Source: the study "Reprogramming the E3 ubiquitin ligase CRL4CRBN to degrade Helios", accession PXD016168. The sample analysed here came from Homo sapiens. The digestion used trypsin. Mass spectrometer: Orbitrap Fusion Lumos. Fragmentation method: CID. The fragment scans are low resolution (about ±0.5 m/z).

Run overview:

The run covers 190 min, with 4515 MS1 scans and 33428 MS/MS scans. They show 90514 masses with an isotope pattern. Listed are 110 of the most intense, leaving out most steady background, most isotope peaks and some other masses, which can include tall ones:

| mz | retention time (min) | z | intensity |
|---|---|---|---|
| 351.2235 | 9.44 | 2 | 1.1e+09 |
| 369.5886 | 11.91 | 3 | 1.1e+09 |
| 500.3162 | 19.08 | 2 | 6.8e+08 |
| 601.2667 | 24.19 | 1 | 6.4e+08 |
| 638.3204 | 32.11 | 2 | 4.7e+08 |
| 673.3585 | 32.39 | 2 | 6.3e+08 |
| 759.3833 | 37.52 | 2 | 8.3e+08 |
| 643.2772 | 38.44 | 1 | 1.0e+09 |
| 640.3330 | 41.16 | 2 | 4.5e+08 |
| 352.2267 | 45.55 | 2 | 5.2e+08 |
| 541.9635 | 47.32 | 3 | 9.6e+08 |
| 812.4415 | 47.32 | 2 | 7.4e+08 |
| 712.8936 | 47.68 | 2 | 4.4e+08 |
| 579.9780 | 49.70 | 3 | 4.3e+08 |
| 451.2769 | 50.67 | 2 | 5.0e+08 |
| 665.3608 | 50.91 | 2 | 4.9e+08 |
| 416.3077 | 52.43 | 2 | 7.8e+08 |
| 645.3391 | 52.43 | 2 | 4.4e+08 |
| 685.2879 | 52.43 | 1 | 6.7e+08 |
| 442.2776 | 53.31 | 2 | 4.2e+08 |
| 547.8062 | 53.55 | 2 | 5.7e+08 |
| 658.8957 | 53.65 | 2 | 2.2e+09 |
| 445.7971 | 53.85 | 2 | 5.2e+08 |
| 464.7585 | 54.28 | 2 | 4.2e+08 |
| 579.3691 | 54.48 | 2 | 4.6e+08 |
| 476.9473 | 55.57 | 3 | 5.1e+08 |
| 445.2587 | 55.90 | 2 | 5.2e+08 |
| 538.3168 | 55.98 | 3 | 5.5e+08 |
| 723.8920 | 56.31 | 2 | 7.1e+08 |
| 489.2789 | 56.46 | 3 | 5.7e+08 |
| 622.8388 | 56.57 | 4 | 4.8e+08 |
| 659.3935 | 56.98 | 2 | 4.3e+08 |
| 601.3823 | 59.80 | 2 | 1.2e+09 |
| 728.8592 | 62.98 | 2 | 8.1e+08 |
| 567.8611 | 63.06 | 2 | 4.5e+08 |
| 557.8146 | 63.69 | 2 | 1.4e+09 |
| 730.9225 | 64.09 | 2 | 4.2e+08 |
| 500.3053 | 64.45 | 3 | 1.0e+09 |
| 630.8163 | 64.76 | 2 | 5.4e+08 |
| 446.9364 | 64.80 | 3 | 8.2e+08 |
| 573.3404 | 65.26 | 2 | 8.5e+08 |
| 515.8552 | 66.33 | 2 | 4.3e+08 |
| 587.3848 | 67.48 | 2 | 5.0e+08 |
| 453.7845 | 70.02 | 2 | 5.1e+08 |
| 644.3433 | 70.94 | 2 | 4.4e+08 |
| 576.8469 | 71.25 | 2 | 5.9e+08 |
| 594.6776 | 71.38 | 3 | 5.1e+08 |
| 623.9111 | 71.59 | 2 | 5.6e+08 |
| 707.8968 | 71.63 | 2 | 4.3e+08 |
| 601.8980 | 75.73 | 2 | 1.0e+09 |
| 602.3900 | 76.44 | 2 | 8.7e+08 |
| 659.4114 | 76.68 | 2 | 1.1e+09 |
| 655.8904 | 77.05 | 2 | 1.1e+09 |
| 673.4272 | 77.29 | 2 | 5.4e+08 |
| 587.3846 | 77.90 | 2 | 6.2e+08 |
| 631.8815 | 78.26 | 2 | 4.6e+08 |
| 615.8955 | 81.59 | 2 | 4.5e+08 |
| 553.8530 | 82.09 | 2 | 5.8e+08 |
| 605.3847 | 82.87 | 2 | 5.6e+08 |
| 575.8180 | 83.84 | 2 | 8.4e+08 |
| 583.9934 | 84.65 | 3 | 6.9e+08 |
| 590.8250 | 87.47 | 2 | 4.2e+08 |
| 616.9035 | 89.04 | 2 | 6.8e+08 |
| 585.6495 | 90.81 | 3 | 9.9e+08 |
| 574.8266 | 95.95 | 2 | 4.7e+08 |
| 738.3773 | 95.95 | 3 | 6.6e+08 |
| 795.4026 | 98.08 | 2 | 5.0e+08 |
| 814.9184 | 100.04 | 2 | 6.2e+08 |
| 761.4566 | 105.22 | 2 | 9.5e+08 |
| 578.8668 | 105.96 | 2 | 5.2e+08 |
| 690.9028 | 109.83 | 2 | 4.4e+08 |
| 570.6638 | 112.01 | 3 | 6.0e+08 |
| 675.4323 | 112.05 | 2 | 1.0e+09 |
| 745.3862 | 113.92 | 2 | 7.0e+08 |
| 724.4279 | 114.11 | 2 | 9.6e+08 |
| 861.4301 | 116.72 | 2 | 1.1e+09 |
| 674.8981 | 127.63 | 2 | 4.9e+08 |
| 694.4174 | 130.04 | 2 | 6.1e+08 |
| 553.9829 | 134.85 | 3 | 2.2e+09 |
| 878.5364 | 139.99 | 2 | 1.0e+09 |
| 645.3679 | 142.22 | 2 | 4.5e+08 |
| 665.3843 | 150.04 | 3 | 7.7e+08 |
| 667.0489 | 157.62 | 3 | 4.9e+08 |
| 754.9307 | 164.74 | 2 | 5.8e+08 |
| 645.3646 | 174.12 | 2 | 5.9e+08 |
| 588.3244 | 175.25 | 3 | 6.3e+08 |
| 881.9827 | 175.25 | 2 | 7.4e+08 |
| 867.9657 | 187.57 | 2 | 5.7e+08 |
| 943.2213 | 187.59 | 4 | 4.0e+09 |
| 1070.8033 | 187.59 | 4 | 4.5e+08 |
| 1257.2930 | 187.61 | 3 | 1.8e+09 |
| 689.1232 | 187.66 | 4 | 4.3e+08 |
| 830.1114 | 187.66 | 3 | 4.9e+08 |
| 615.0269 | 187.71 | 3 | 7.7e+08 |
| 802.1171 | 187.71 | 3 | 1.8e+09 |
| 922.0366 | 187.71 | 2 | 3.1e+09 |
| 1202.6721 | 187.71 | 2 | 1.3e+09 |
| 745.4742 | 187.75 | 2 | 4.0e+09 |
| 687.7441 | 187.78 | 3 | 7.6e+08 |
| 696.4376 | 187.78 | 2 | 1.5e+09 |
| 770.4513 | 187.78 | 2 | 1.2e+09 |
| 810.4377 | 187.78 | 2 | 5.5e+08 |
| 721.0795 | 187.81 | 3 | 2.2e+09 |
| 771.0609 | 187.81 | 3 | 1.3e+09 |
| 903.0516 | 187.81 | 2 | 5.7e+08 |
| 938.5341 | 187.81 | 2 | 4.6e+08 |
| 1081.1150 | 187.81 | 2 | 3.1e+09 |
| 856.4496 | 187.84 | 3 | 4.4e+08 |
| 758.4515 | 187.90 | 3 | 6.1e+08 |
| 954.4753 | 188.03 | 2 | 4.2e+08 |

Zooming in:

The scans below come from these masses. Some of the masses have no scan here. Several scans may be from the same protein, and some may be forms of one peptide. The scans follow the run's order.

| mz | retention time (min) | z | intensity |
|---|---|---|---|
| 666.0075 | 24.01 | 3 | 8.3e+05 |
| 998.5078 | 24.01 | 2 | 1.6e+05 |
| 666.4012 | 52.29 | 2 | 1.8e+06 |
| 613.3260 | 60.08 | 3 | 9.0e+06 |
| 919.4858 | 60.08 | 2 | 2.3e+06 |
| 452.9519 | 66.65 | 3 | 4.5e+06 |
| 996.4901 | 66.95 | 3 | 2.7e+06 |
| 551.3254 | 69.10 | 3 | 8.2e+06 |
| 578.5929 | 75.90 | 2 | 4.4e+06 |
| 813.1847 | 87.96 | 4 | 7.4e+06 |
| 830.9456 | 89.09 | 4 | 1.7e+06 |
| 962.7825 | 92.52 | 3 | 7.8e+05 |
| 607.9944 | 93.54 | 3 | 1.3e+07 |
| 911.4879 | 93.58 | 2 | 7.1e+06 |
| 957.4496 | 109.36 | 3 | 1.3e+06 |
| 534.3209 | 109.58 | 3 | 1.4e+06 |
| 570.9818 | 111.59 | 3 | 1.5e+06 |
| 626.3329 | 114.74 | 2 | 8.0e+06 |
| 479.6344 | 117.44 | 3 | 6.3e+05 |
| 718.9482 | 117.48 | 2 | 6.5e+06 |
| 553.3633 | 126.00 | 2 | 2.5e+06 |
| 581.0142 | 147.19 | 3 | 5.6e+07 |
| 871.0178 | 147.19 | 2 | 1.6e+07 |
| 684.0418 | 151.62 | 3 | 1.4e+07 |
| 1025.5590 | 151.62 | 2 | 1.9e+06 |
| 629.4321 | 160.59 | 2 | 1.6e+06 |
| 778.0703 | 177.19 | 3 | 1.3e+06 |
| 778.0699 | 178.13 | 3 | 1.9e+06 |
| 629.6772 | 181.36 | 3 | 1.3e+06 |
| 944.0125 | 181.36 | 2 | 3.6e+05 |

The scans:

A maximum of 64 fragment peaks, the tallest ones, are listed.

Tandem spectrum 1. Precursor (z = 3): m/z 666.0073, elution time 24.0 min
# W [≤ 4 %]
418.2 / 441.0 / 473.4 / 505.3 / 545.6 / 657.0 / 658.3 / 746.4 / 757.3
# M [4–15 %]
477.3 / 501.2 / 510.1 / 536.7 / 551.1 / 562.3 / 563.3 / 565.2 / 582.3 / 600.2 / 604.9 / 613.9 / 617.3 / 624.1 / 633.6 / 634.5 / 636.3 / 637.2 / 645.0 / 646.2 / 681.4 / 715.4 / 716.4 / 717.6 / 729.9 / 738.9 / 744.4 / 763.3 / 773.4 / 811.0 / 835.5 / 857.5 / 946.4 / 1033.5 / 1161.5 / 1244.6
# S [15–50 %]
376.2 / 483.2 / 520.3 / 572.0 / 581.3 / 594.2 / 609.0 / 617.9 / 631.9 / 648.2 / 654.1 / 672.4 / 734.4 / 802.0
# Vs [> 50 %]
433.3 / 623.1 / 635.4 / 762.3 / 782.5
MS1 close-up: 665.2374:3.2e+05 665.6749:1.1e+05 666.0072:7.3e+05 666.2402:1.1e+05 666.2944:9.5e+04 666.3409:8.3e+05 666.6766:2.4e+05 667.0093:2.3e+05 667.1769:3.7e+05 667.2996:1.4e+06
Sequence: (+229.16)-SC(+57.02)PSTPSSGATVDSGK(+229.16)
Chance of being right: 0.99
Other candidates: -
From: [F-actin]-monooxygenase MICAL3 (MICAL3, Q7RTP6)
Fragment matches:
* 376.2 = y1
* 418.2 = y6++
* 433.3 = y2
* 477.3 = b2
* 520.3 = y3
* 536.7 = b9-H2O++
* 581.3 = b10++
* 609.0 = y11-H2O++
* 617.3 = y4-H2O
* 617.9 = y11++
* 623.1 = b11-H2O++
* 631.9 = b11++
* 635.4 = y4
* 636.3 = y4 M+1
* 672.4 = b12-H2O++
* 681.4 = b12++
* 729.9 = b13-H2O++
* 734.4 = y5
* 738.9 = b13++
* 744.4 = b5-H2O
* 762.3 = b5
* 763.3 = b5 M+1
* 773.4 = b14-H2O++
* 782.5 = b14++
* 802.0 = b15-H2O++
* 811.0 = b15++
* 835.5 = y6
* 946.4 = b7
* 1033.5 = b8
* 1161.5 = b10
* 1244.6 = b11-H2O

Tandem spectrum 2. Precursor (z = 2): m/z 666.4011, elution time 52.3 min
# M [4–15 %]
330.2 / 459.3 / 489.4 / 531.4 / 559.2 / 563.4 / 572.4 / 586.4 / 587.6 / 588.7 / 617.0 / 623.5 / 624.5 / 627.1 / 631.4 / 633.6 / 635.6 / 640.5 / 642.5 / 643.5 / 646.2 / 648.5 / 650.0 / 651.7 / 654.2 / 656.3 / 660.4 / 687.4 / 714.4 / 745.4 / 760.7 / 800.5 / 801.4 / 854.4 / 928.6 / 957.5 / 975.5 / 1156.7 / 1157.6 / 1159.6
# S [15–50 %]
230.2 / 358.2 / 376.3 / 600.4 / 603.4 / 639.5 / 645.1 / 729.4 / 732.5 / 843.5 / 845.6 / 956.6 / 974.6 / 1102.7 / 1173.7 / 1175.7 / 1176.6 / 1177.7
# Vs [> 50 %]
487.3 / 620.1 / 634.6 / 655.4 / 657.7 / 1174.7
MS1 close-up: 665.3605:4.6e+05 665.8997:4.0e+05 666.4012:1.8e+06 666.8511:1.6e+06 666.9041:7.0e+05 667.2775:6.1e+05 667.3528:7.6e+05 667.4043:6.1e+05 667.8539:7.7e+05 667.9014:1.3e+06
Sequence: (+229.16)-QEIENLK(+229.16)
Chance of being right: 0.60
Other candidates: (+229.16)-QELENLK(+229.16) - 0.40
Leucine and isoleucine cannot be told apart here.
From: Coiled-coil domain-containing protein 186 (CCDC186, Q7Z3E2) (or a close relative)
Fragment matches (top candidate):
* 330.2 = a1
* 358.2 = b1
* 376.3 = y1
* 459.3 = a2
* 487.3 = b2
* 489.4 = y2
* 572.4 = a3
* 586.4 = y3-NH3
* 600.4 = b3
* 603.4 = y3
* 657.7 = precursor-H2O++
* 714.4 = y4-H2O
* 729.4 = b4
* 732.5 = y4
* 843.5 = b5
* 845.6 = y5
* 928.6 = a6
* 956.6 = b6
* 974.6 = y6
* 975.5 = y6 M+1

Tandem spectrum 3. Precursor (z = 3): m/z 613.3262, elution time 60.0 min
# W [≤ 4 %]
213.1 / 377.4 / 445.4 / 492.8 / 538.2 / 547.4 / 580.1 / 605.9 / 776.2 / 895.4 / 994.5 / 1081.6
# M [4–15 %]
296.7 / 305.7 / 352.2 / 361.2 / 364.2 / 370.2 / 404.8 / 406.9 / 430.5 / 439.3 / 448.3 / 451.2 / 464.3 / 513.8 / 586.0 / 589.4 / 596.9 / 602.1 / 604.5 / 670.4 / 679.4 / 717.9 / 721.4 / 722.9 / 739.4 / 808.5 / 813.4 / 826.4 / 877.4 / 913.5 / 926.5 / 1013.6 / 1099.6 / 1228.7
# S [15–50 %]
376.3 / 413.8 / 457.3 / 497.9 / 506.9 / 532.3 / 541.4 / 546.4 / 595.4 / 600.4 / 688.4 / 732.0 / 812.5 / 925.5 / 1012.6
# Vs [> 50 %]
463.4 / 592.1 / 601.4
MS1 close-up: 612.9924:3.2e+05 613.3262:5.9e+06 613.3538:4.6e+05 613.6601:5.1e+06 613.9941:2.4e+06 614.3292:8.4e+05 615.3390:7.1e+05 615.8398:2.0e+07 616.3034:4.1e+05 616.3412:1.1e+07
Sequence: (+229.16)-LEQPDLSSEM(+15.99)SK(+229.16)
Chance of being right: 0.99
Other candidates: -
From: General transcription factor 3C polypeptide 2 (GTF3C2, Q8WUA4)
Fragment matches:
* 305.7 = y3++
* 370.2 = y4++
* 376.3 = y1
* 377.4 = y1 M+1
* 406.9 = b5++
* 413.8 = y5++
* 445.4 = y2-H2O
* 448.3 = y6-H2O++
* 457.3 = y6++
* 463.4 = y2
* 464.3 = y2 M+1
* 497.9 = b7-H2O++
* 506.9 = b7++
* 513.8 = y7++
* 541.4 = b8-H2O++
* 600.4 = b3
* 605.9 = b9-H2O++
* 679.4 = b4-H2O or b10-H2O++
* 688.4 = b10++
* 721.4 = y4-H2O
* 722.9 = b11-H2O++
* 732.0 = b11++
* 739.4 = y4
* 808.5 = y5-H2O
* 812.5 = b5
* 813.4 = b5 M+1
* 826.4 = y5
* 895.4 = y6-H2O
* 913.5 = y6
* 925.5 = b6
* 926.5 = b6 M+1
* 994.5 = b7-H2O
* 1012.6 = b7
* 1013.6 = b7 M+1
* 1081.6 = b8-H2O
* 1099.6 = b8
* 1228.7 = b9

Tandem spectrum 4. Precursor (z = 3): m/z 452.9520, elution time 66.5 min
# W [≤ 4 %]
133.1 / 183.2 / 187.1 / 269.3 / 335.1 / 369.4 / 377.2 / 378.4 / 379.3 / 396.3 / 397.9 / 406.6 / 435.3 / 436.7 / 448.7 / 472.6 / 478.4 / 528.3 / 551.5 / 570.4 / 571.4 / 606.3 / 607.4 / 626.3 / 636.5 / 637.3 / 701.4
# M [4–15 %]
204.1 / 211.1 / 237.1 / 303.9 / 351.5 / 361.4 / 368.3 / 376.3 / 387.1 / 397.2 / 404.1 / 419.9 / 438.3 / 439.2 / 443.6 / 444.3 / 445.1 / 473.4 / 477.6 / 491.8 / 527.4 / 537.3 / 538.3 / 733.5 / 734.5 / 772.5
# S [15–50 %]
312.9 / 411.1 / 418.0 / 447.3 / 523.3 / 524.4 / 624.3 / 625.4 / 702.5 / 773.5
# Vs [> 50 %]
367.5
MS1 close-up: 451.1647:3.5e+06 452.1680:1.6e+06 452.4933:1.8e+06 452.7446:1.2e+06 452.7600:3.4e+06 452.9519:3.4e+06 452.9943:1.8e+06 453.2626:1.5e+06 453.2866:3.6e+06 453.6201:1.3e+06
Sequence: (+229.16)-AHVSPLFK(+229.16)
Chance of being right: 0.99
Other candidates: -
From: PAX-interacting protein 1 (PAXIP1, Q6ZW49)
Fragment matches:
* 312.9 = b4++
* 361.4 = b5++
* 367.5 = y4++
* 376.3 = y1
* 377.2 = y1 M+1
* 411.1 = y5++
* 418.0 = b6++
* 438.3 = b2
* 447.3 = precursor-H2O+++
* 523.3 = y2
* 537.3 = b3
* 606.3 = b4-H2O
* 624.3 = b4
* 636.5 = y3
* 733.5 = y4

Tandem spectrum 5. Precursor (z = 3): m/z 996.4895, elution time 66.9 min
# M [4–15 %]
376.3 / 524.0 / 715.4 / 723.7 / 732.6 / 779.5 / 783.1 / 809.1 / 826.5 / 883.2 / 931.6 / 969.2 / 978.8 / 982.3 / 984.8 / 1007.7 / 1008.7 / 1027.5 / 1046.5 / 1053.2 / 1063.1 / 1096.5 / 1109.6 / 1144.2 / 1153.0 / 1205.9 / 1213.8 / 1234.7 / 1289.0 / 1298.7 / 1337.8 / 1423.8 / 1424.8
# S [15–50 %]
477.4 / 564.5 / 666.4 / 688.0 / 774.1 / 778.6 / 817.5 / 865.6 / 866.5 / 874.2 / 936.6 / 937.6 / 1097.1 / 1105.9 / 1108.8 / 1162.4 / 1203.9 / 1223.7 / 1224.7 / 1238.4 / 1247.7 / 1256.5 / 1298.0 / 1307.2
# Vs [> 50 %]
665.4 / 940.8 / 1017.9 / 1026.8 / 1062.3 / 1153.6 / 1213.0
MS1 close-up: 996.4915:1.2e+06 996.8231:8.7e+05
Sequence: (+229.16)-C(+57.02)STHSEDSTGTATSLDTAASLTSTK(+229.16)
Chance of being right: 0.99
Other candidates: -
From: GRIP and coiled-coil domain-containing protein 1 (GCC1, Q96CN9)
Fragment matches:
* 376.3 = y1
* 477.4 = y2
* 524.0 = b7++
* 564.5 = y3
* 665.4 = y4
* 666.4 = y4 M+1
* 715.4 = b4
* 732.6 = b12++
* 774.1 = b13-H2O++
* 778.6 = y5
* 779.5 = y5 M+1
* 783.1 = b13++
* 817.5 = b14-H2O++
* 826.5 = b14++
* 865.6 = y6
* 866.5 = y6 M+1
* 874.2 = b15-H2O++
* 883.2 = b15++
* 931.6 = b16-H2O++ or b6
* 936.6 = y7
* 937.6 = y7 M+1
* 940.8 = b16++
* 1007.7 = y8
* 1008.7 = y8 M+1
* 1026.8 = b18++
* 1046.5 = b7
* 1053.2 = b19-H2O++
* 1062.3 = b19++
* 1105.9 = b20++
* 1108.8 = y9
* 1109.6 = y9 M+1
* 1162.4 = b21++
* 1213.0 = b22++
* 1223.7 = y10
* 1224.7 = y10 M+1
* 1234.7 = b9
* 1256.5 = y23++ or b23++
* 1423.8 = y12
* 1424.8 = y12 M+1

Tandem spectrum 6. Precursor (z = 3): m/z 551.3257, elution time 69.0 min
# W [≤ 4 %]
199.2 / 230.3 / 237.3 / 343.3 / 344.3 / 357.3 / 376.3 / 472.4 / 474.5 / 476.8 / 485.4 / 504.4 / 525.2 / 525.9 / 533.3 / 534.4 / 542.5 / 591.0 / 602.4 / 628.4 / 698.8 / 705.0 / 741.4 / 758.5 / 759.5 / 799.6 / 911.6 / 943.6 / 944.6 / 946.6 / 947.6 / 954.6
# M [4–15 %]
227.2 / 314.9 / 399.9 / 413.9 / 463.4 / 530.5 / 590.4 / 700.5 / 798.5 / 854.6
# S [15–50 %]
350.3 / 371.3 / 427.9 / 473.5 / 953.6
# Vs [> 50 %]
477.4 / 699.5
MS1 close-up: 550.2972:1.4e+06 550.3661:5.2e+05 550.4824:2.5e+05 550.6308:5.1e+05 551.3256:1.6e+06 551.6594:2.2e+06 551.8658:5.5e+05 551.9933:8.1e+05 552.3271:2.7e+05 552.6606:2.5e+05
Sequence: (+229.16)-C(+57.02)THLIVPEPK(+229.16)
Chance of being right: 0.99
Other candidates: -
From: PAX-interacting protein 1 (PAXIP1, Q6ZW49)
Fragment matches:
* 314.9 = b3++
* 350.3 = y4++
* 371.3 = b4++
* 376.3 = y1
* 399.9 = y5++
* 427.9 = b5++
* 463.4 = a2
* 473.5 = y2
* 474.5 = y2 M+1
* 477.4 = b6++
* 590.4 = b8++
* 628.4 = b3
* 699.5 = y4
* 700.5 = y4 M+1
* 741.4 = b4
* 798.5 = y5
* 799.6 = y5 M+1
* 854.6 = b5
* 953.6 = b6
* 954.6 = b6 M+1

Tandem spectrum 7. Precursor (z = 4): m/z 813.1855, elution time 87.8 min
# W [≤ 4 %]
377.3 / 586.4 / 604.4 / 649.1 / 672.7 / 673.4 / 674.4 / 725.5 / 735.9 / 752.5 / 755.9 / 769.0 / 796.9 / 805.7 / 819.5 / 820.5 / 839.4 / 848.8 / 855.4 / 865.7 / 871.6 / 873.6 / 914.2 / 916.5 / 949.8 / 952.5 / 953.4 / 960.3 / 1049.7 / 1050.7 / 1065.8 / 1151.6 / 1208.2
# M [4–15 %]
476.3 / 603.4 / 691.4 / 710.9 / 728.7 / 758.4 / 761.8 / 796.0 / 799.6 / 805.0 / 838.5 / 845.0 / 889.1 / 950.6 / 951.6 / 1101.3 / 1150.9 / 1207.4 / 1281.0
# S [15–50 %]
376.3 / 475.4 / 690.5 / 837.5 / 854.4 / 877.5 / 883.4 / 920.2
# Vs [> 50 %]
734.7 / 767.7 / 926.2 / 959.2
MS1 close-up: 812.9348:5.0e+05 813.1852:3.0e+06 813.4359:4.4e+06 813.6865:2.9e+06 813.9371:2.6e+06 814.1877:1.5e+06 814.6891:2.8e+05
Sequence: (+229.16)-NLEQQVNHSQQGHTNANAVLFSQVK(+229.16)
Chance of being right: 0.99
Other candidates: -
From: PAX-interacting protein 1 (PAXIP1, Q6ZW49)
Fragment matches:
* 376.3 = y1
* 377.3 = y1 M+1
* 475.4 = y2
* 476.3 = y2 M+1
* 603.4 = y3
* 604.4 = y3 M+1
* 673.4 = y4-NH3
* 674.4 = y4-NH3 M+1
* 690.5 = y4
* 691.4 = y4 M+1
* 710.9 = b17+++ or y11++
* 734.7 = b18+++
* 767.7 = b19+++
* 837.5 = y5
* 838.5 = y5 M+1
* 854.4 = b21+++
* 877.5 = b22-H2O+++ or b22-NH3+++
* 950.6 = y6
* 951.6 = y6 M+1
* 959.2 = b24+++
* 1049.7 = y7
* 1050.7 = y7 M+1
* 1101.3 = b18++
* 1150.9 = b19++
* 1207.4 = b20++

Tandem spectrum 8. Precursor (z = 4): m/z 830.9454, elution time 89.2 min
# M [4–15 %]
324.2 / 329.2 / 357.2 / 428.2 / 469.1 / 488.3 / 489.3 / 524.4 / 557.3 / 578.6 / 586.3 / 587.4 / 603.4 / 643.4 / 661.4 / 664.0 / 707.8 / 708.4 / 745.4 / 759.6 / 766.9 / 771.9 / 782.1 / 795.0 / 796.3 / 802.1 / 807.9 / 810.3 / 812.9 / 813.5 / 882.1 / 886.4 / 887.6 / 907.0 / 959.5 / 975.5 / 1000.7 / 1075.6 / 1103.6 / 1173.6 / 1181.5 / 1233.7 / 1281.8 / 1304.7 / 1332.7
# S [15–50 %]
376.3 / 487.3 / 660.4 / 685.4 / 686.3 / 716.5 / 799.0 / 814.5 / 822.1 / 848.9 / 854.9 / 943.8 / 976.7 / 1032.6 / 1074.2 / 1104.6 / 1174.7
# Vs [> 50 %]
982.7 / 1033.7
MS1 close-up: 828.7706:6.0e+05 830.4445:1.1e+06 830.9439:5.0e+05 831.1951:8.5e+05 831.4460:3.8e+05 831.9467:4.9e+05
Sequence: (+229.16)-QK(+229.16)PMNVGLSETQNGGM(+15.99)SQEAVGNIK(+229.16)
Chance of being right: 0.99
Other candidates: -
From: ATP-dependent RNA helicase DDX18 (DDX18, Q9NVP1)
Fragment matches:
* 376.3 = y1
* 489.3 = y2
* 603.4 = y3
* 643.4 = y4-NH3
* 660.4 = y4
* 664.0 = b8++
* 707.8 = b9++
* 759.6 = y5
* 771.9 = b10++
* 813.5 = y6-NH3
* 886.4 = b12++
* 943.8 = b13++ or b4
* 959.5 = y7
* 1000.7 = b15++
* 1074.2 = b16++
* 1174.7 = y9
* 1281.8 = b20++
* 1304.7 = y10-NH3

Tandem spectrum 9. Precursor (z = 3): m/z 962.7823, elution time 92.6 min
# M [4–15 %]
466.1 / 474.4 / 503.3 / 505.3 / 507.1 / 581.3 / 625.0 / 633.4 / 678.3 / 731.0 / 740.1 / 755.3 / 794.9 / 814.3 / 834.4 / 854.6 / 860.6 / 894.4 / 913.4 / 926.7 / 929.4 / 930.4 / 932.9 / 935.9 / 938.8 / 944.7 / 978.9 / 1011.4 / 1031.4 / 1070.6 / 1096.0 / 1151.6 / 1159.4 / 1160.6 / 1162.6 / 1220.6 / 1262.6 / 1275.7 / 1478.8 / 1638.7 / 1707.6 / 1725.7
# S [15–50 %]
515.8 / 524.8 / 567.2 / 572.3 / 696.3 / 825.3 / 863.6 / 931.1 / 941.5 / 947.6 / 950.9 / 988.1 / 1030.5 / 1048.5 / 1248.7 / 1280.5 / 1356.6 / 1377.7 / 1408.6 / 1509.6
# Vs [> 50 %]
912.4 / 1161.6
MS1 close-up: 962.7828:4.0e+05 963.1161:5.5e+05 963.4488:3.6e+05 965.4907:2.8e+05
Sequence: (+229.16)-FQGASNLTLSETQN(-17.03)GDVSEETM(+15.99)GSR
Chance of being right: 0.65
Other candidates: -
From: ATP-dependent RNA helicase DDX18 (DDX18, Q9NVP1), if the peptide is right
Fragment matches:
* 466.1 = y4
* 474.4 = b7++
* 505.3 = b2
* 524.8 = b8++
* 567.2 = y5
* 581.3 = b9++
* 625.0 = b10++
* 633.4 = b4
* 678.3 = y6-H2O
* 696.3 = y6
* 731.0 = b12-H2O++
* 740.1 = b12++
* 755.3 = y14++
* 794.9 = b13-H2O++
* 825.3 = y7
* 834.4 = b6
* 854.6 = y16-H2O++
* 863.6 = y16++
* 894.4 = y8-H2O
* 912.4 = y8
* 913.4 = y8 M+1
* 938.8 = b16++
* 947.6 = b7
* 988.1 = b17++
* 1011.4 = y9
* 1030.5 = b8-H2O
* 1031.4 = b8-H2O M+1
* 1048.5 = b8
* 1096.0 = b19++
* 1151.6 = b20-H2O++
* 1160.6 = b20++
* 1161.6 = b9
* 1162.6 = b9 M+1
* 1220.6 = a10
* 1248.7 = b10
* 1275.7 = b22-H2O++
* 1280.5 = y12
* 1356.6 = b24++
* 1377.7 = b11
* 1408.6 = y13
* 1478.8 = b12
* 1509.6 = y14
* 1638.7 = y15
* 1707.6 = y16-H2O
* 1725.7 = y16

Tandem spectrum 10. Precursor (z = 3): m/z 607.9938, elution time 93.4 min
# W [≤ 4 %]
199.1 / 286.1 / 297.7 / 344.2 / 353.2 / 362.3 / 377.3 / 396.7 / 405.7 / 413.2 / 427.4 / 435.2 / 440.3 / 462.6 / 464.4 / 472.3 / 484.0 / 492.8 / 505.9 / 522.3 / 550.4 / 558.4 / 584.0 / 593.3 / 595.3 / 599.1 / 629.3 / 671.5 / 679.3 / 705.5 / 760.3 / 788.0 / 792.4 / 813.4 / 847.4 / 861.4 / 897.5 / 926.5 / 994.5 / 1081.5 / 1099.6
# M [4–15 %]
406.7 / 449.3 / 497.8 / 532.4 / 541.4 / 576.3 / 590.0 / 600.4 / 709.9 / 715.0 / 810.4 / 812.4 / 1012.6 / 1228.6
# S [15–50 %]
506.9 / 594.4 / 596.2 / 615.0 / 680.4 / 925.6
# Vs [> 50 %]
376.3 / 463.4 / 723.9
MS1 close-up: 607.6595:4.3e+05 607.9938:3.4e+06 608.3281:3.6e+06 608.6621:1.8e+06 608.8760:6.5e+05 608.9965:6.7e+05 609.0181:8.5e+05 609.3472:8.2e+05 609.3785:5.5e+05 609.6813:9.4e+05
Against scan 3, this peptide measures about 16.00 Da lighter. Recurring here: that scan's b5, b6, b7, b7++, b8, b9, y1 and y2. Shifted by that mass, divided by the ion's charge: scan 3's b10++ to 680.4, b11++ to 723.9, y3++ to 297.7, y5 to 810.4, y5++ to 405.7.
Sequence: (+229.16)-LEQPDLSSEMSK(+229.16)
Chance of being right: 0.99
Other candidates: -
From: General transcription factor 3C polypeptide 2 (GTF3C2, Q8WUA4)
Fragment matches:
* 297.7 = y3++
* 376.3 = y1
* 377.3 = y1 M+1
* 405.7 = y5++
* 440.3 = y6-H2O++
* 449.3 = y6++
* 463.4 = y2
* 464.4 = y2 M+1
* 472.3 = b2
* 497.8 = b7-H2O++
* 506.9 = b7++
* 541.4 = b8-H2O++
* 550.4 = b8++
* 576.3 = y3-H2O
* 594.4 = y3
* 595.3 = y3 M+1
* 600.4 = b3
* 615.0 = b9++
* 671.5 = b10-H2O++
* 680.4 = b10++
* 705.5 = y4-H2O
* 715.0 = b11-H2O++
* 723.9 = b11++
* 792.4 = y5-H2O
* 810.4 = y5
* 812.4 = b5
* 813.4 = b5 M+1
* 897.5 = y6
* 925.6 = b6
* 926.5 = b6 M+1
* 1012.6 = b7
* 1081.5 = b8-H2O
* 1099.6 = b8
* 1228.6 = b9

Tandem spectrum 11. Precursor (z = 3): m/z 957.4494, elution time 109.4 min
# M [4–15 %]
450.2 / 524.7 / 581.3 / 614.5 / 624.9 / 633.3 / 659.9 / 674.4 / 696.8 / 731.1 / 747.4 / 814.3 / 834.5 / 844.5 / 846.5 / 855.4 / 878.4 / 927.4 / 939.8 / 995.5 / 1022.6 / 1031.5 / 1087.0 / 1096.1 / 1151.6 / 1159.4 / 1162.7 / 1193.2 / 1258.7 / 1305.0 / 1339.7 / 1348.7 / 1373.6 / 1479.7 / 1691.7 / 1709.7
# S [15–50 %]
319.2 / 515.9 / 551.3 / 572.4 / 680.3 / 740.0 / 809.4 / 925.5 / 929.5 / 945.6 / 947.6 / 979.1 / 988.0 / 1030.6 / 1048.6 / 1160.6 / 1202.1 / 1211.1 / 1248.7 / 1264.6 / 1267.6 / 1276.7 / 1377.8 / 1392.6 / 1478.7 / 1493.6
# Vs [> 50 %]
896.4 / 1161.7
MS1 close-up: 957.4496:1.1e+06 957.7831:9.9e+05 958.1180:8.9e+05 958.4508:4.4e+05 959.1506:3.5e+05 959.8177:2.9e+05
Sequence: (+229.16)-FQGASNLTLSETQN(-17.03)GDVSEETMGSR
Chance of being right: 0.70
Other candidates: -
From: ATP-dependent RNA helicase DDX18 (DDX18, Q9NVP1), if the peptide is right
Fragment matches:
* 319.2 = y3
* 450.2 = y4
* 551.3 = y5
* 581.3 = b9++
* 680.3 = y6
* 696.8 = y13++
* 731.1 = b12-H2O++
* 740.0 = b12++
* 747.4 = y14++
* 809.4 = y7
* 834.5 = b6
* 846.5 = y16-H2O++
* 855.4 = y16++
* 878.4 = y8-H2O
* 896.4 = y8
* 929.5 = b7-H2O or b16-H2O++
* 947.6 = b7
* 979.1 = b17-H2O++
* 988.0 = b17++
* 995.5 = y9
* 1022.6 = b18-H2O++
* 1030.6 = b8-H2O
* 1048.6 = b8
* 1087.0 = b19-H2O++
* 1096.1 = b19++
* 1151.6 = b20-H2O++
* 1160.6 = b20++
* 1161.7 = b9
* 1162.7 = b9 M+1
* 1202.1 = b21-H2O++
* 1211.1 = b21++
* 1248.7 = b10
* 1264.6 = y12
* 1267.6 = b22-H2O++
* 1276.7 = b22++
* 1339.7 = b24-H2O++
* 1348.7 = b24++
* 1377.8 = b11
* 1392.6 = y13
* 1478.7 = b12
* 1479.7 = b12 M+1
* 1493.6 = y14
* 1691.7 = y16-H2O
* 1709.7 = y16

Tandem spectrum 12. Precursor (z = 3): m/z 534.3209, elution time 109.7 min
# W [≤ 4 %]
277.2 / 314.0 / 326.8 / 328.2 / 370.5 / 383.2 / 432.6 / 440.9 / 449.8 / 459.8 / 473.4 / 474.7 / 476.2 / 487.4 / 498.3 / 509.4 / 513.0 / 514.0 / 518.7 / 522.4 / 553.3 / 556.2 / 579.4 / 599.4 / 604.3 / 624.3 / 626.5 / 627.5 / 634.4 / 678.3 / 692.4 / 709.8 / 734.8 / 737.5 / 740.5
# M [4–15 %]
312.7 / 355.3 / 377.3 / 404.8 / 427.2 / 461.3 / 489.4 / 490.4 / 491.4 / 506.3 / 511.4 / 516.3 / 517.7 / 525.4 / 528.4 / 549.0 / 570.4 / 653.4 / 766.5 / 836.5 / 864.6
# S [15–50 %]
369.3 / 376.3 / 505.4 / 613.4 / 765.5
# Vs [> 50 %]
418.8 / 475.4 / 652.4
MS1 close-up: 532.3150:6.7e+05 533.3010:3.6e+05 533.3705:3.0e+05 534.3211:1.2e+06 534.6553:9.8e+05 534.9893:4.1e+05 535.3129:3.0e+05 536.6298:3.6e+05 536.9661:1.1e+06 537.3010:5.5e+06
Sequence: (+229.16)-GEHALVLFEK(+229.16)
Chance of being right: 0.99
Other candidates: -
From: Coiled-coil domain-containing protein 186 (CCDC186, Q7Z3E2)
Fragment matches:
* 312.7 = b4++
* 369.3 = b5++
* 376.3 = y1
* 377.3 = y1 M+1
* 418.8 = b6++
* 475.4 = b7++
* 489.4 = y6++
* 505.4 = y2
* 506.3 = y2 M+1
* 549.0 = b8++
* 553.3 = b3
* 613.4 = b9++
* 624.3 = b4
* 634.4 = y3-H2O
* 652.4 = y3
* 653.4 = y3 M+1
* 737.5 = b5
* 765.5 = y4
* 766.5 = y4 M+1
* 836.5 = b6
* 864.6 = y5

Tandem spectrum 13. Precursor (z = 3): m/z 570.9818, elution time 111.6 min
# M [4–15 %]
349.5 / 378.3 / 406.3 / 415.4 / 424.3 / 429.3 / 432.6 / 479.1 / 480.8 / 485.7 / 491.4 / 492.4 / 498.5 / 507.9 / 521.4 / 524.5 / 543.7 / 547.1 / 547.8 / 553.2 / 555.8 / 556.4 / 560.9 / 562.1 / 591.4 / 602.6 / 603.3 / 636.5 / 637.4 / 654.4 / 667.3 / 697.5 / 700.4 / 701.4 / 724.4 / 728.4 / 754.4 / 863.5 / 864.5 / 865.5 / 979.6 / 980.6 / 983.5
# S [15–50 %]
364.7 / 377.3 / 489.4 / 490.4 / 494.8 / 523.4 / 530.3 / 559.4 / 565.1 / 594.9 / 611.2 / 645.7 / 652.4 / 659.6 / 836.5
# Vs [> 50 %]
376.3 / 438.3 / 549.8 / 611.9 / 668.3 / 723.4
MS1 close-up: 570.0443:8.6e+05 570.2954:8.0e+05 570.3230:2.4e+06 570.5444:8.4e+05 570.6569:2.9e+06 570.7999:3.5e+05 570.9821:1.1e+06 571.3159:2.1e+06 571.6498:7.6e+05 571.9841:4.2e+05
Sequence: (+229.16)-M(+15.99)LM(+15.99)NIQTQNK(+229.16)
Chance of being right: 0.30
Other candidates: -
From: Olfactory receptor 7A5 (OR7A5, Q15622), if the peptide is right
Fragment matches:
* 376.3 = y1
* 480.8 = y6++
* 565.1 = precursor-H2O+++
* 602.6 = b8-H2O++ or y8-H2O++
* 611.2 = y8++ or b8++
* 668.3 = y9++ or b9++
* 701.4 = y4-H2O
* 864.5 = b5

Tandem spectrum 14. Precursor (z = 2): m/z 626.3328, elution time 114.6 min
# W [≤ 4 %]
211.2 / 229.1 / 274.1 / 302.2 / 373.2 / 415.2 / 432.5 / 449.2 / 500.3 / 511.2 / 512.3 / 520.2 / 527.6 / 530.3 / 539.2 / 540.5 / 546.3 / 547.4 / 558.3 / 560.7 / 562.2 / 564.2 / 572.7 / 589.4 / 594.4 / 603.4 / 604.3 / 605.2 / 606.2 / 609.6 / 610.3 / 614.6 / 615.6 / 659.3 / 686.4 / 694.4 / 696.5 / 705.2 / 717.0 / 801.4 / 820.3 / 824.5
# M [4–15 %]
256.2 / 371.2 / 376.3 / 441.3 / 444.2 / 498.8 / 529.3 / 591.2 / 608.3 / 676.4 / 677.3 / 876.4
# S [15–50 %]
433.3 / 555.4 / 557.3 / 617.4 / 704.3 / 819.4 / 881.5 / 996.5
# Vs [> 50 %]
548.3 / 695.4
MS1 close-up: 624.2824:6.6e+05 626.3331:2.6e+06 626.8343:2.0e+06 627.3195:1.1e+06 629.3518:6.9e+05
Sequence: unidentified

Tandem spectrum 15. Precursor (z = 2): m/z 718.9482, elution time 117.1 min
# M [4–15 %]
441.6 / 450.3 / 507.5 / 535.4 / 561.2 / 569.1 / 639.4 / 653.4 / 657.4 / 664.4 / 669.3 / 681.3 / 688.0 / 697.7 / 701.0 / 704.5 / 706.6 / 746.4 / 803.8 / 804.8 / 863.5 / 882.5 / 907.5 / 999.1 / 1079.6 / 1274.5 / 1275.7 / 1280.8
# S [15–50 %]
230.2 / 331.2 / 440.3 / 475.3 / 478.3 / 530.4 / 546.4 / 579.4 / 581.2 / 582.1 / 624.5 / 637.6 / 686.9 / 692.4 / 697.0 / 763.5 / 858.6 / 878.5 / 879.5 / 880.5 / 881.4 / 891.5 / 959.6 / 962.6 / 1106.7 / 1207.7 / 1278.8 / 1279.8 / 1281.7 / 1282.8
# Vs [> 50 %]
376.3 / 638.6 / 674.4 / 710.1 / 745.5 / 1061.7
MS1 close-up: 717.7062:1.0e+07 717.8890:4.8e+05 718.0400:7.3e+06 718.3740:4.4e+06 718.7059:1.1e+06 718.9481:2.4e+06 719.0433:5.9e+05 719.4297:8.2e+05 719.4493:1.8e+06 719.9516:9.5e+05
Sequence: (+229.16)-TFTLAQAVK(+229.16)
Chance of being right: 0.99
Other candidates: -
From: Probable helicase with zinc finger domain (HELZ, P42694)
Fragment matches:
* 331.2 = b1
* 376.3 = y1
* 450.3 = a2
* 475.3 = y2
* 478.3 = b2
* 546.4 = y3
* 561.2 = b3-H2O
* 579.4 = b3
* 657.4 = y4-NH3
* 664.4 = a4
* 674.4 = y4
* 692.4 = b4
* 710.1 = precursor-H2O++
* 745.5 = y5
* 746.4 = y5 M+1
* 763.5 = b5
* 858.6 = y6
* 863.5 = a6
* 891.5 = b6
* 959.6 = y7
* 962.6 = b7
* 1061.7 = b8
* 1106.7 = y8

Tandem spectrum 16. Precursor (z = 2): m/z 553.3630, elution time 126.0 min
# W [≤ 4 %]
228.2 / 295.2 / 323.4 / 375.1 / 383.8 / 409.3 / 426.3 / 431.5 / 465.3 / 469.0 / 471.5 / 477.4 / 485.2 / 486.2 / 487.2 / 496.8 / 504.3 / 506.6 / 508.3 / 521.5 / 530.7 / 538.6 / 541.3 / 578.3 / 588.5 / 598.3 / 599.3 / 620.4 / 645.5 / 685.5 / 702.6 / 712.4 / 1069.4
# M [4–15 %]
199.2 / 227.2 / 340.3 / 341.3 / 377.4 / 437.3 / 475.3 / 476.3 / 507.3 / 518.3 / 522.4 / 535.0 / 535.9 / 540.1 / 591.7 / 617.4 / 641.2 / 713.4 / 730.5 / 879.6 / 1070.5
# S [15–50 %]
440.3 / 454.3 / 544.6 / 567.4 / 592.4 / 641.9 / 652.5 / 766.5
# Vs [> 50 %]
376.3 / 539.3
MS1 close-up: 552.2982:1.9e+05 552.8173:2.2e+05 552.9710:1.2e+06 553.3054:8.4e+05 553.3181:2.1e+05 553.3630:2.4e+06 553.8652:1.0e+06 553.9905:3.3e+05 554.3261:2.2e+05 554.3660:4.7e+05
Sequence: LLINLYK(+229.16)
Chance of being right: 0.99
Other candidates: -
From: Nucleolar protein 11 (NOL11, Q9H8H0)
Fragment matches:
* 199.2 = a2
* 227.2 = b2
* 340.3 = b3
* 376.3 = y1
* 377.4 = y1 M+1
* 437.3 = b4-NH3
* 440.3 = y5++
* 454.3 = b4
* 496.8 = y6++
* 522.4 = y2-NH3
* 539.3 = y2
* 544.6 = precursor-H2O++
* 567.4 = b5
* 652.5 = y3
* 713.4 = b6-NH3
* 730.5 = b6
* 766.5 = y4
* 879.6 = y5

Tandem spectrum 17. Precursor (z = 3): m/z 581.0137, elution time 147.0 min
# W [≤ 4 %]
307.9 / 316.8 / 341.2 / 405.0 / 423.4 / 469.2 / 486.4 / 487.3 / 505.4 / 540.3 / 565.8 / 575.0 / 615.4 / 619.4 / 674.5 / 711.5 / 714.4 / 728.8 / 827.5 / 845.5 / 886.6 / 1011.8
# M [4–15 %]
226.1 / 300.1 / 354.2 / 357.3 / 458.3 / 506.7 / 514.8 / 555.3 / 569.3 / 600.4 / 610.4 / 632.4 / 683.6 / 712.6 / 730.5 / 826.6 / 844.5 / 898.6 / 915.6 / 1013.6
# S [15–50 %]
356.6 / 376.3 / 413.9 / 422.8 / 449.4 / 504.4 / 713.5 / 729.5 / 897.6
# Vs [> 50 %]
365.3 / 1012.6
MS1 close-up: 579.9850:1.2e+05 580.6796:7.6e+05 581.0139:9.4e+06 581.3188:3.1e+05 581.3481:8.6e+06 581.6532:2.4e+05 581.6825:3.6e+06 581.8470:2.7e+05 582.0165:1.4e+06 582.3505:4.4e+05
Sequence: (+229.16)-GLEALLADPQQK(+229.16)
Chance of being right: 0.99
Other candidates: -
From: Nucleolar protein 11 (NOL11, Q9H8H0)
Fragment matches:
* 357.3 = b5++
* 365.3 = y4++
* 376.3 = y1
* 413.9 = b6++
* 422.8 = y5++
* 449.4 = b7++
* 458.3 = y6++
* 487.3 = y2-NH3
* 504.4 = y2
* 505.4 = y2 M+1
* 514.8 = y7++
* 555.3 = b9++
* 600.4 = b4
* 610.4 = b10-H2O++
* 632.4 = y3
* 683.6 = b11++
* 711.5 = y4-H2O
* 713.5 = b5
* 714.4 = b5 M+1
* 729.5 = y4
* 730.5 = y4 M+1
* 826.6 = b6
* 844.5 = y5
* 845.5 = y5 M+1
* 897.6 = b7
* 898.6 = b7 M+1
* 915.6 = y6
* 1012.6 = b8
* 1013.6 = b8 M+1

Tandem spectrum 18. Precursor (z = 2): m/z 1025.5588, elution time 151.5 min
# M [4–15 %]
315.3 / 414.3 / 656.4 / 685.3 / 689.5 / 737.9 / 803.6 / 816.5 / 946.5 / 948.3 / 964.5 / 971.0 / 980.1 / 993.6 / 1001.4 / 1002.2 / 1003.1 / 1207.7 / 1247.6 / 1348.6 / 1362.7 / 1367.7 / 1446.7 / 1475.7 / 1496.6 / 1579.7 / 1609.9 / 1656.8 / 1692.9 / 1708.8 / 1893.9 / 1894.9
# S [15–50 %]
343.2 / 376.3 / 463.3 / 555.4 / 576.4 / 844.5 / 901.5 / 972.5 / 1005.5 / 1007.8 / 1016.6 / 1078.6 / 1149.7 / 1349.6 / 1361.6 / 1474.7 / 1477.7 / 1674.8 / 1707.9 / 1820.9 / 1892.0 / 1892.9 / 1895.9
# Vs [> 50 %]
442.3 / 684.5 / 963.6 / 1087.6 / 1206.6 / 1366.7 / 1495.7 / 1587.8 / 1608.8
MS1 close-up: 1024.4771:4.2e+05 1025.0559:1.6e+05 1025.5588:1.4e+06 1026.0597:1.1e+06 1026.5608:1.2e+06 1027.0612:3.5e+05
Sequence: (+229.16)-LVIEC(+57.02)GADC(+57.02)NILSK(+229.16)
Chance of being right: 0.99
Other candidates: -
From: M-phase phosphoprotein 8 (MPHOSPH8, Q99549)
Fragment matches:
* 315.3 = a1
* 343.2 = b1
* 376.3 = y1
* 414.3 = a2
* 442.3 = b2
* 463.3 = y2
* 555.4 = b3
* 576.4 = y3
* 656.4 = a4
* 684.5 = b4
* 685.3 = b4 M+1
* 689.5 = y4
* 803.6 = y5
* 816.5 = a5
* 844.5 = b5
* 901.5 = b6
* 946.5 = y6-NH3
* 963.6 = y6
* 964.5 = y6 M+1
* 972.5 = b7
* 1016.6 = precursor-H2O++
* 1078.6 = y7
* 1087.6 = b8
* 1149.7 = y8
* 1206.6 = y9
* 1207.7 = y9 M+1
* 1247.6 = b9
* 1348.6 = y10-H2O
* 1349.6 = y10-NH3
* 1361.6 = b10
* 1362.7 = b10 M+1
* 1366.7 = y10
* 1367.7 = y10 M+1
* 1446.7 = a11
* 1474.7 = b11
* 1475.7 = b11 M+1
* 1477.7 = y11-H2O
* 1495.7 = y11
* 1496.6 = y11 M+1
* 1587.8 = b12
* 1608.8 = y12
* 1609.9 = y12 M+1
* 1656.8 = b13-H2O
* 1674.8 = b13
* 1707.9 = y13
* 1708.8 = y13 M+1

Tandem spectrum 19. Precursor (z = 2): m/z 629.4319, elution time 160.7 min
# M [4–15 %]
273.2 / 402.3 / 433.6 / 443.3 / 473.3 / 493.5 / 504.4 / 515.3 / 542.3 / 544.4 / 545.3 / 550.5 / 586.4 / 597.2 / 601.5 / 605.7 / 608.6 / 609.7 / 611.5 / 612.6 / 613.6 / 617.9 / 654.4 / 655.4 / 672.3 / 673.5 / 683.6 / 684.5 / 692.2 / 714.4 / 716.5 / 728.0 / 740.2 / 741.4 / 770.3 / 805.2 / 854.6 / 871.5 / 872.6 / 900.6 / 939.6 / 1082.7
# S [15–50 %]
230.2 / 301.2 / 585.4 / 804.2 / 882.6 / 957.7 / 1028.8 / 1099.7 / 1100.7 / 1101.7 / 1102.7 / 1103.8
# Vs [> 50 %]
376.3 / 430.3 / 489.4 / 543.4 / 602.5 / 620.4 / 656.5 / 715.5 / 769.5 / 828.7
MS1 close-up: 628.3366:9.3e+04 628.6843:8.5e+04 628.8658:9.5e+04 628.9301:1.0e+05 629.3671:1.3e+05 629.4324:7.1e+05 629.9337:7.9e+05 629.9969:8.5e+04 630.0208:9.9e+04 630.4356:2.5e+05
Sequence: (+229.16)-AELILLK(+229.16)
Chance of being right: 0.25
Other candidates: (+229.16)-AELLLLK(+229.16) - 0.25; (+229.16)-AEILLLK(+229.16) - 0.25; (+229.16)-AEIILLK(+229.16) - 0.25
Leucine and isoleucine cannot be told apart here.
From: General transcription factor 3C polypeptide 2 (GTF3C2, Q8WUA4) (or a close relative)
Fragment matches (top candidate):
* 273.2 = a1
* 301.2 = b1
* 376.3 = y1
* 402.3 = a2
* 430.3 = b2
* 489.4 = y2
* 515.3 = a3
* 543.4 = b3
* 544.4 = b3 M+1
* 585.4 = y3-NH3
* 602.5 = y3
* 620.4 = precursor-H2O++
* 656.5 = b4
* 715.5 = y4
* 716.5 = y4 M+1
* 769.5 = b5
* 770.3 = b5 M+1
* 828.7 = y5
* 854.6 = a6
* 882.6 = b6
* 939.6 = y6-H2O
* 957.7 = y6

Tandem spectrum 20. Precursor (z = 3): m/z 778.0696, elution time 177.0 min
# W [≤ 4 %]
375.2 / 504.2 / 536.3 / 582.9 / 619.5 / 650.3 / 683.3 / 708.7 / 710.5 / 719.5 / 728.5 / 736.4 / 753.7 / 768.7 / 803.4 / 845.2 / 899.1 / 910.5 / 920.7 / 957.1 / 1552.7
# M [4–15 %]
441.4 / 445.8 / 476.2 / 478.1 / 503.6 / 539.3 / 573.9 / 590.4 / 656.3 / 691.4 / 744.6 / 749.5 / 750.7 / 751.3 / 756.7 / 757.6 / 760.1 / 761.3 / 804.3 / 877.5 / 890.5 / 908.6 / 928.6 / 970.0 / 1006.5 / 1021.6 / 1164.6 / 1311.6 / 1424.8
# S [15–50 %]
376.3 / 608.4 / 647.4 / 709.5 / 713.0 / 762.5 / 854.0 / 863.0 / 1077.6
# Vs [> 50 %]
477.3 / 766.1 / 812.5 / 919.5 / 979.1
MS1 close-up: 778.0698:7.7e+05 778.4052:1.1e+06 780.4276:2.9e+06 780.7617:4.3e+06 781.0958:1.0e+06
Sequence: (+229.16)-ASDFVQEASM(+15.99)LQATMTK(+229.16)
Chance of being right: 0.99
Other candidates: -
From: Nucleolar pre-ribosomal-associated protein 1 (URB1, O60287)
Fragment matches:
* 376.3 = y1
* 477.3 = y2
* 539.3 = b8++
* 573.9 = b9-H2O++
* 582.9 = b9++
* 590.4 = y3-H2O
* 608.4 = y3
* 619.5 = y9-H2O++
* 647.4 = b10-H2O++
* 650.3 = b4
* 656.3 = b10++
* 691.4 = y4-H2O
* 709.5 = y4
* 710.5 = y4 M+1
* 713.0 = b11++
* 719.5 = y11-H2O++
* 728.5 = y11++
* 749.5 = b5
* 762.5 = y5-H2O
* 803.4 = b13-H2O++
* 812.5 = b13++
* 854.0 = b14-H2O++
* 863.0 = b14++
* 877.5 = b6
* 890.5 = y6-H2O
* 908.6 = y6
* 919.5 = b15-H2O++
* 928.6 = b15++
* 970.0 = b16-H2O++
* 979.1 = b16++
* 1006.5 = b7
* 1021.6 = y7
* 1077.6 = b8
* 1164.6 = b9
* 1311.6 = b10
* 1424.8 = b11
* 1552.7 = b12

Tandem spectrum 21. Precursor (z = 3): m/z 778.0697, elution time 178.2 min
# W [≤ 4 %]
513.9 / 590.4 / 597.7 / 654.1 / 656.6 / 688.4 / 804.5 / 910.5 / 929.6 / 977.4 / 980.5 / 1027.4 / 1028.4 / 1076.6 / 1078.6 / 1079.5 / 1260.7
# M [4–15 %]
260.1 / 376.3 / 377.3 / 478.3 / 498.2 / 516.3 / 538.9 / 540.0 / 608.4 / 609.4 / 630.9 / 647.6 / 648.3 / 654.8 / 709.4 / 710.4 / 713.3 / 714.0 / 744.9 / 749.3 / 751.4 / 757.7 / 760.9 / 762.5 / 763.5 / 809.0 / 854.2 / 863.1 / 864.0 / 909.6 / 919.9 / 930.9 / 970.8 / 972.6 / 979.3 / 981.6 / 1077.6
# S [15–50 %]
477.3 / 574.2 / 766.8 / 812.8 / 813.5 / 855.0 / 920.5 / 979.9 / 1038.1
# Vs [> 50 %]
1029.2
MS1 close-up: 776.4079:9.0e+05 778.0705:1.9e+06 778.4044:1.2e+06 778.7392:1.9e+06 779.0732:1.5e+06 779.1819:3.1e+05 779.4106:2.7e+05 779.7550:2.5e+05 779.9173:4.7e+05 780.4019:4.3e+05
The same precursor as scan 20. Recurring here: scan 20's b8, b11++, b13++, b14++, y1, y2, y3 and y4.
Sequence: (+229.16)-ASDFVQEASM(+15.99)LQATMTK(+229.16)
Chance of being right: 0.90
Other candidates: -
From: Nucleolar pre-ribosomal-associated protein 1 (URB1, O60287)
Fragment matches:
* 376.3 = y1
* 377.3 = y1 M+1
* 477.3 = y2
* 478.3 = y2 M+1
* 574.2 = b9-H2O++ or b9-NH3++
* 590.4 = y3-H2O
* 608.4 = y3
* 647.6 = b10-H2O++
* 709.4 = y4
* 713.3 = b11++
* 749.3 = b5
* 762.5 = y5-H2O
* 812.8 = b13++
* 854.2 = b14-H2O++
* 863.1 = b14++
* 919.9 = b15-H2O++ or b15-NH3++
* 1077.6 = b8
* 1078.6 = b8 M+1

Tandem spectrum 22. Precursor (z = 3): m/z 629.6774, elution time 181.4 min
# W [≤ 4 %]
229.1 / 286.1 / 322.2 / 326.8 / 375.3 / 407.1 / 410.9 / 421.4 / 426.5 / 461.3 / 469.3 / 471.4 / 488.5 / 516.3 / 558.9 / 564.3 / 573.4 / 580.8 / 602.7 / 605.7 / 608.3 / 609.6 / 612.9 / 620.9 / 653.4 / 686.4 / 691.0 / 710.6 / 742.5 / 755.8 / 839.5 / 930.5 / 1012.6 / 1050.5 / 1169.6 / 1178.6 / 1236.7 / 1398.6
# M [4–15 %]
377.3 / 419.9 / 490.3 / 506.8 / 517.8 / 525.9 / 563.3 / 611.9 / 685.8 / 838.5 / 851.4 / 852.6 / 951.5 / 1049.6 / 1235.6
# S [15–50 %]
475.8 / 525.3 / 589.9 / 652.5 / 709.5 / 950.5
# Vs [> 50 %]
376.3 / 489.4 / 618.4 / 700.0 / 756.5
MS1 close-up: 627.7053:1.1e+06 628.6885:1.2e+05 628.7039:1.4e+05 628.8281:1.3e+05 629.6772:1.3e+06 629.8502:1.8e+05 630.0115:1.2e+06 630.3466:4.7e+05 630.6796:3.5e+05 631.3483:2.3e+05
Sequence: (+229.16)-EDVYDVVEGYIK(+229.16)
Chance of being right: 0.99
Other candidates: -
From: Nucleolar pre-ribosomal-associated protein 1 (URB1, O60287)
Fragment matches:
* 376.3 = y1
* 377.3 = y1 M+1
* 419.9 = y5++
* 469.3 = y6++
* 475.8 = b6++
* 489.4 = y2
* 490.3 = y2 M+1
* 525.3 = b7++
* 573.4 = b3
* 589.9 = b8++
* 618.4 = b9++
* 652.5 = y3
* 653.4 = y3 M+1
* 691.0 = b10-H2O++
* 700.0 = b10++
* 709.5 = y4
* 710.6 = y4 M+1
* 756.5 = b11++
* 838.5 = y5
* 839.5 = y5 M+1
* 851.4 = b5
* 950.5 = b6
* 951.5 = b6 M+1
* 1049.6 = b7
* 1050.5 = b7 M+1
* 1178.6 = b8
* 1235.6 = b9
* 1236.7 = b9 M+1

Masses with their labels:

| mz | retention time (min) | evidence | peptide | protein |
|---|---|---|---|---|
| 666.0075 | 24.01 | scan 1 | (+229.16)-SC(+57.02)PSTPSSGATVDSGK(+229.16) | MICAL3 |
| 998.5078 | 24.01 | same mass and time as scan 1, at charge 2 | (+229.16)-SC(+57.02)PSTPSSGATVDSGK(+229.16) | MICAL3 |
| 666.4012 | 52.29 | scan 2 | (+229.16)-QEIENLK(+229.16) (I or L uncertain) | CCDC186 (or a close relative) |
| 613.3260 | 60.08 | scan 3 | (+229.16)-LEQPDLSSEM(+15.99)SK(+229.16) | GTF3C2 |
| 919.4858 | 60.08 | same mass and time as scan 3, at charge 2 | (+229.16)-LEQPDLSSEM(+15.99)SK(+229.16) | GTF3C2 |
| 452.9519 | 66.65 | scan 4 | (+229.16)-AHVSPLFK(+229.16) | PAXIP1 |
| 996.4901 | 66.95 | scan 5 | (+229.16)-C(+57.02)STHSEDSTGTATSLDTAASLTSTK(+229.16) | GCC1 |
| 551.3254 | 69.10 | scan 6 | (+229.16)-C(+57.02)THLIVPEPK(+229.16) | PAXIP1 |
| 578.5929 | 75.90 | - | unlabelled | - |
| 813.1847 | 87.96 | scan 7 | (+229.16)-NLEQQVNHSQQGHTNANAVLFSQVK(+229.16) | PAXIP1 |
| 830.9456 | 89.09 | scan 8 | (+229.16)-QK(+229.16)PMNVGLSETQNGGM(+15.99)SQEAVGNIK(+229.16) | DDX18 |
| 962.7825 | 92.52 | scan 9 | (+229.16)-FQGASNLTLSETQN(-17.03)GDVSEETM(+15.99)GSR (uncertain) | DDX18, if the peptide is right |
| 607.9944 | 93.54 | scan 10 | (+229.16)-LEQPDLSSEMSK(+229.16) | GTF3C2 |
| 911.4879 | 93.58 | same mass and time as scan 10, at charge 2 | (+229.16)-LEQPDLSSEMSK(+229.16) | GTF3C2 |
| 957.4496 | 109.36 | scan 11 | (+229.16)-FQGASNLTLSETQN(-17.03)GDVSEETMGSR (uncertain) | DDX18, if the peptide is right |
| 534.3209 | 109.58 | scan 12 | (+229.16)-GEHALVLFEK(+229.16) | CCDC186 |
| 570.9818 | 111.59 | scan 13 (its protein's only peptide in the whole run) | (+229.16)-M(+15.99)LM(+15.99)NIQTQNK(+229.16) (only a guess) | OR7A5, if the peptide is right (rests on one peptide) |
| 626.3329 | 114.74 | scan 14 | unlabelled | - |
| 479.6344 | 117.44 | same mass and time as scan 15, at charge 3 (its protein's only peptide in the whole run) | (+229.16)-TFTLAQAVK(+229.16) | HELZ (rests on one peptide) |
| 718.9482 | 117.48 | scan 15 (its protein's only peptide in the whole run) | (+229.16)-TFTLAQAVK(+229.16) | HELZ (rests on one peptide) |
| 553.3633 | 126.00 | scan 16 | LLINLYK(+229.16) | NOL11 |
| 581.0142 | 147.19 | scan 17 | (+229.16)-GLEALLADPQQK(+229.16) | NOL11 |
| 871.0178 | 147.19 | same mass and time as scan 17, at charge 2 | (+229.16)-GLEALLADPQQK(+229.16) | NOL11 |
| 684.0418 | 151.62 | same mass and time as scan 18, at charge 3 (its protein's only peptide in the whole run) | (+229.16)-LVIEC(+57.02)GADC(+57.02)NILSK(+229.16) | MPHOSPH8 (rests on one peptide) |
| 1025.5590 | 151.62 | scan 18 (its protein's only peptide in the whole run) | (+229.16)-LVIEC(+57.02)GADC(+57.02)NILSK(+229.16) | MPHOSPH8 (rests on one peptide) |
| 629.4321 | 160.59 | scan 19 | (+229.16)-AELILLK(+229.16) (I or L uncertain) | GTF3C2 (or a close relative) |
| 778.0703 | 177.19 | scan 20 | (+229.16)-ASDFVQEASM(+15.99)LQATMTK(+229.16) | URB1 |
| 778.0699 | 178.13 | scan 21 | (+229.16)-ASDFVQEASM(+15.99)LQATMTK(+229.16) | URB1 |
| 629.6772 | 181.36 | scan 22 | (+229.16)-EDVYDVVEGYIK(+229.16) | URB1 |
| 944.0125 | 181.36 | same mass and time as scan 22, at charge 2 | (+229.16)-EDVYDVVEGYIK(+229.16) | URB1 |

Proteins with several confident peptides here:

- Scans 2 and 12: 2 peptides of Coiled-coil domain-containing protein 186 (CCDC186, Q7Z3E2). These scans cover residues 187-196 and 555-561 of its 898 residues. 1 of the peptides could also come from a close relative.
- Scans 3, 10 and 19: 2 peptides of General transcription factor 3C polypeptide 2 (GTF3C2, Q8WUA4). These scans cover residues 79-90 and 149-155 of its 911 residues. 1 of the peptides could also come from a close relative.
- Scans 4, 6 and 7: 3 peptides of PAX-interacting protein 1 (PAXIP1, Q6ZW49). These scans cover residues 136-145, 369-393 and 967-974 of its 1069 residues.
- Scans 16 and 17: 2 peptides of Nucleolar protein 11 (NOL11, Q9H8H0). These scans cover residues 131-142 and 670-676 of its 719 residues.
- Scans 20, 21 and 22: 2 peptides of Nucleolar pre-ribosomal-associated protein 1 (URB1, O60287). These scans cover residues 62-73 and 718-734 of its 2271 residues.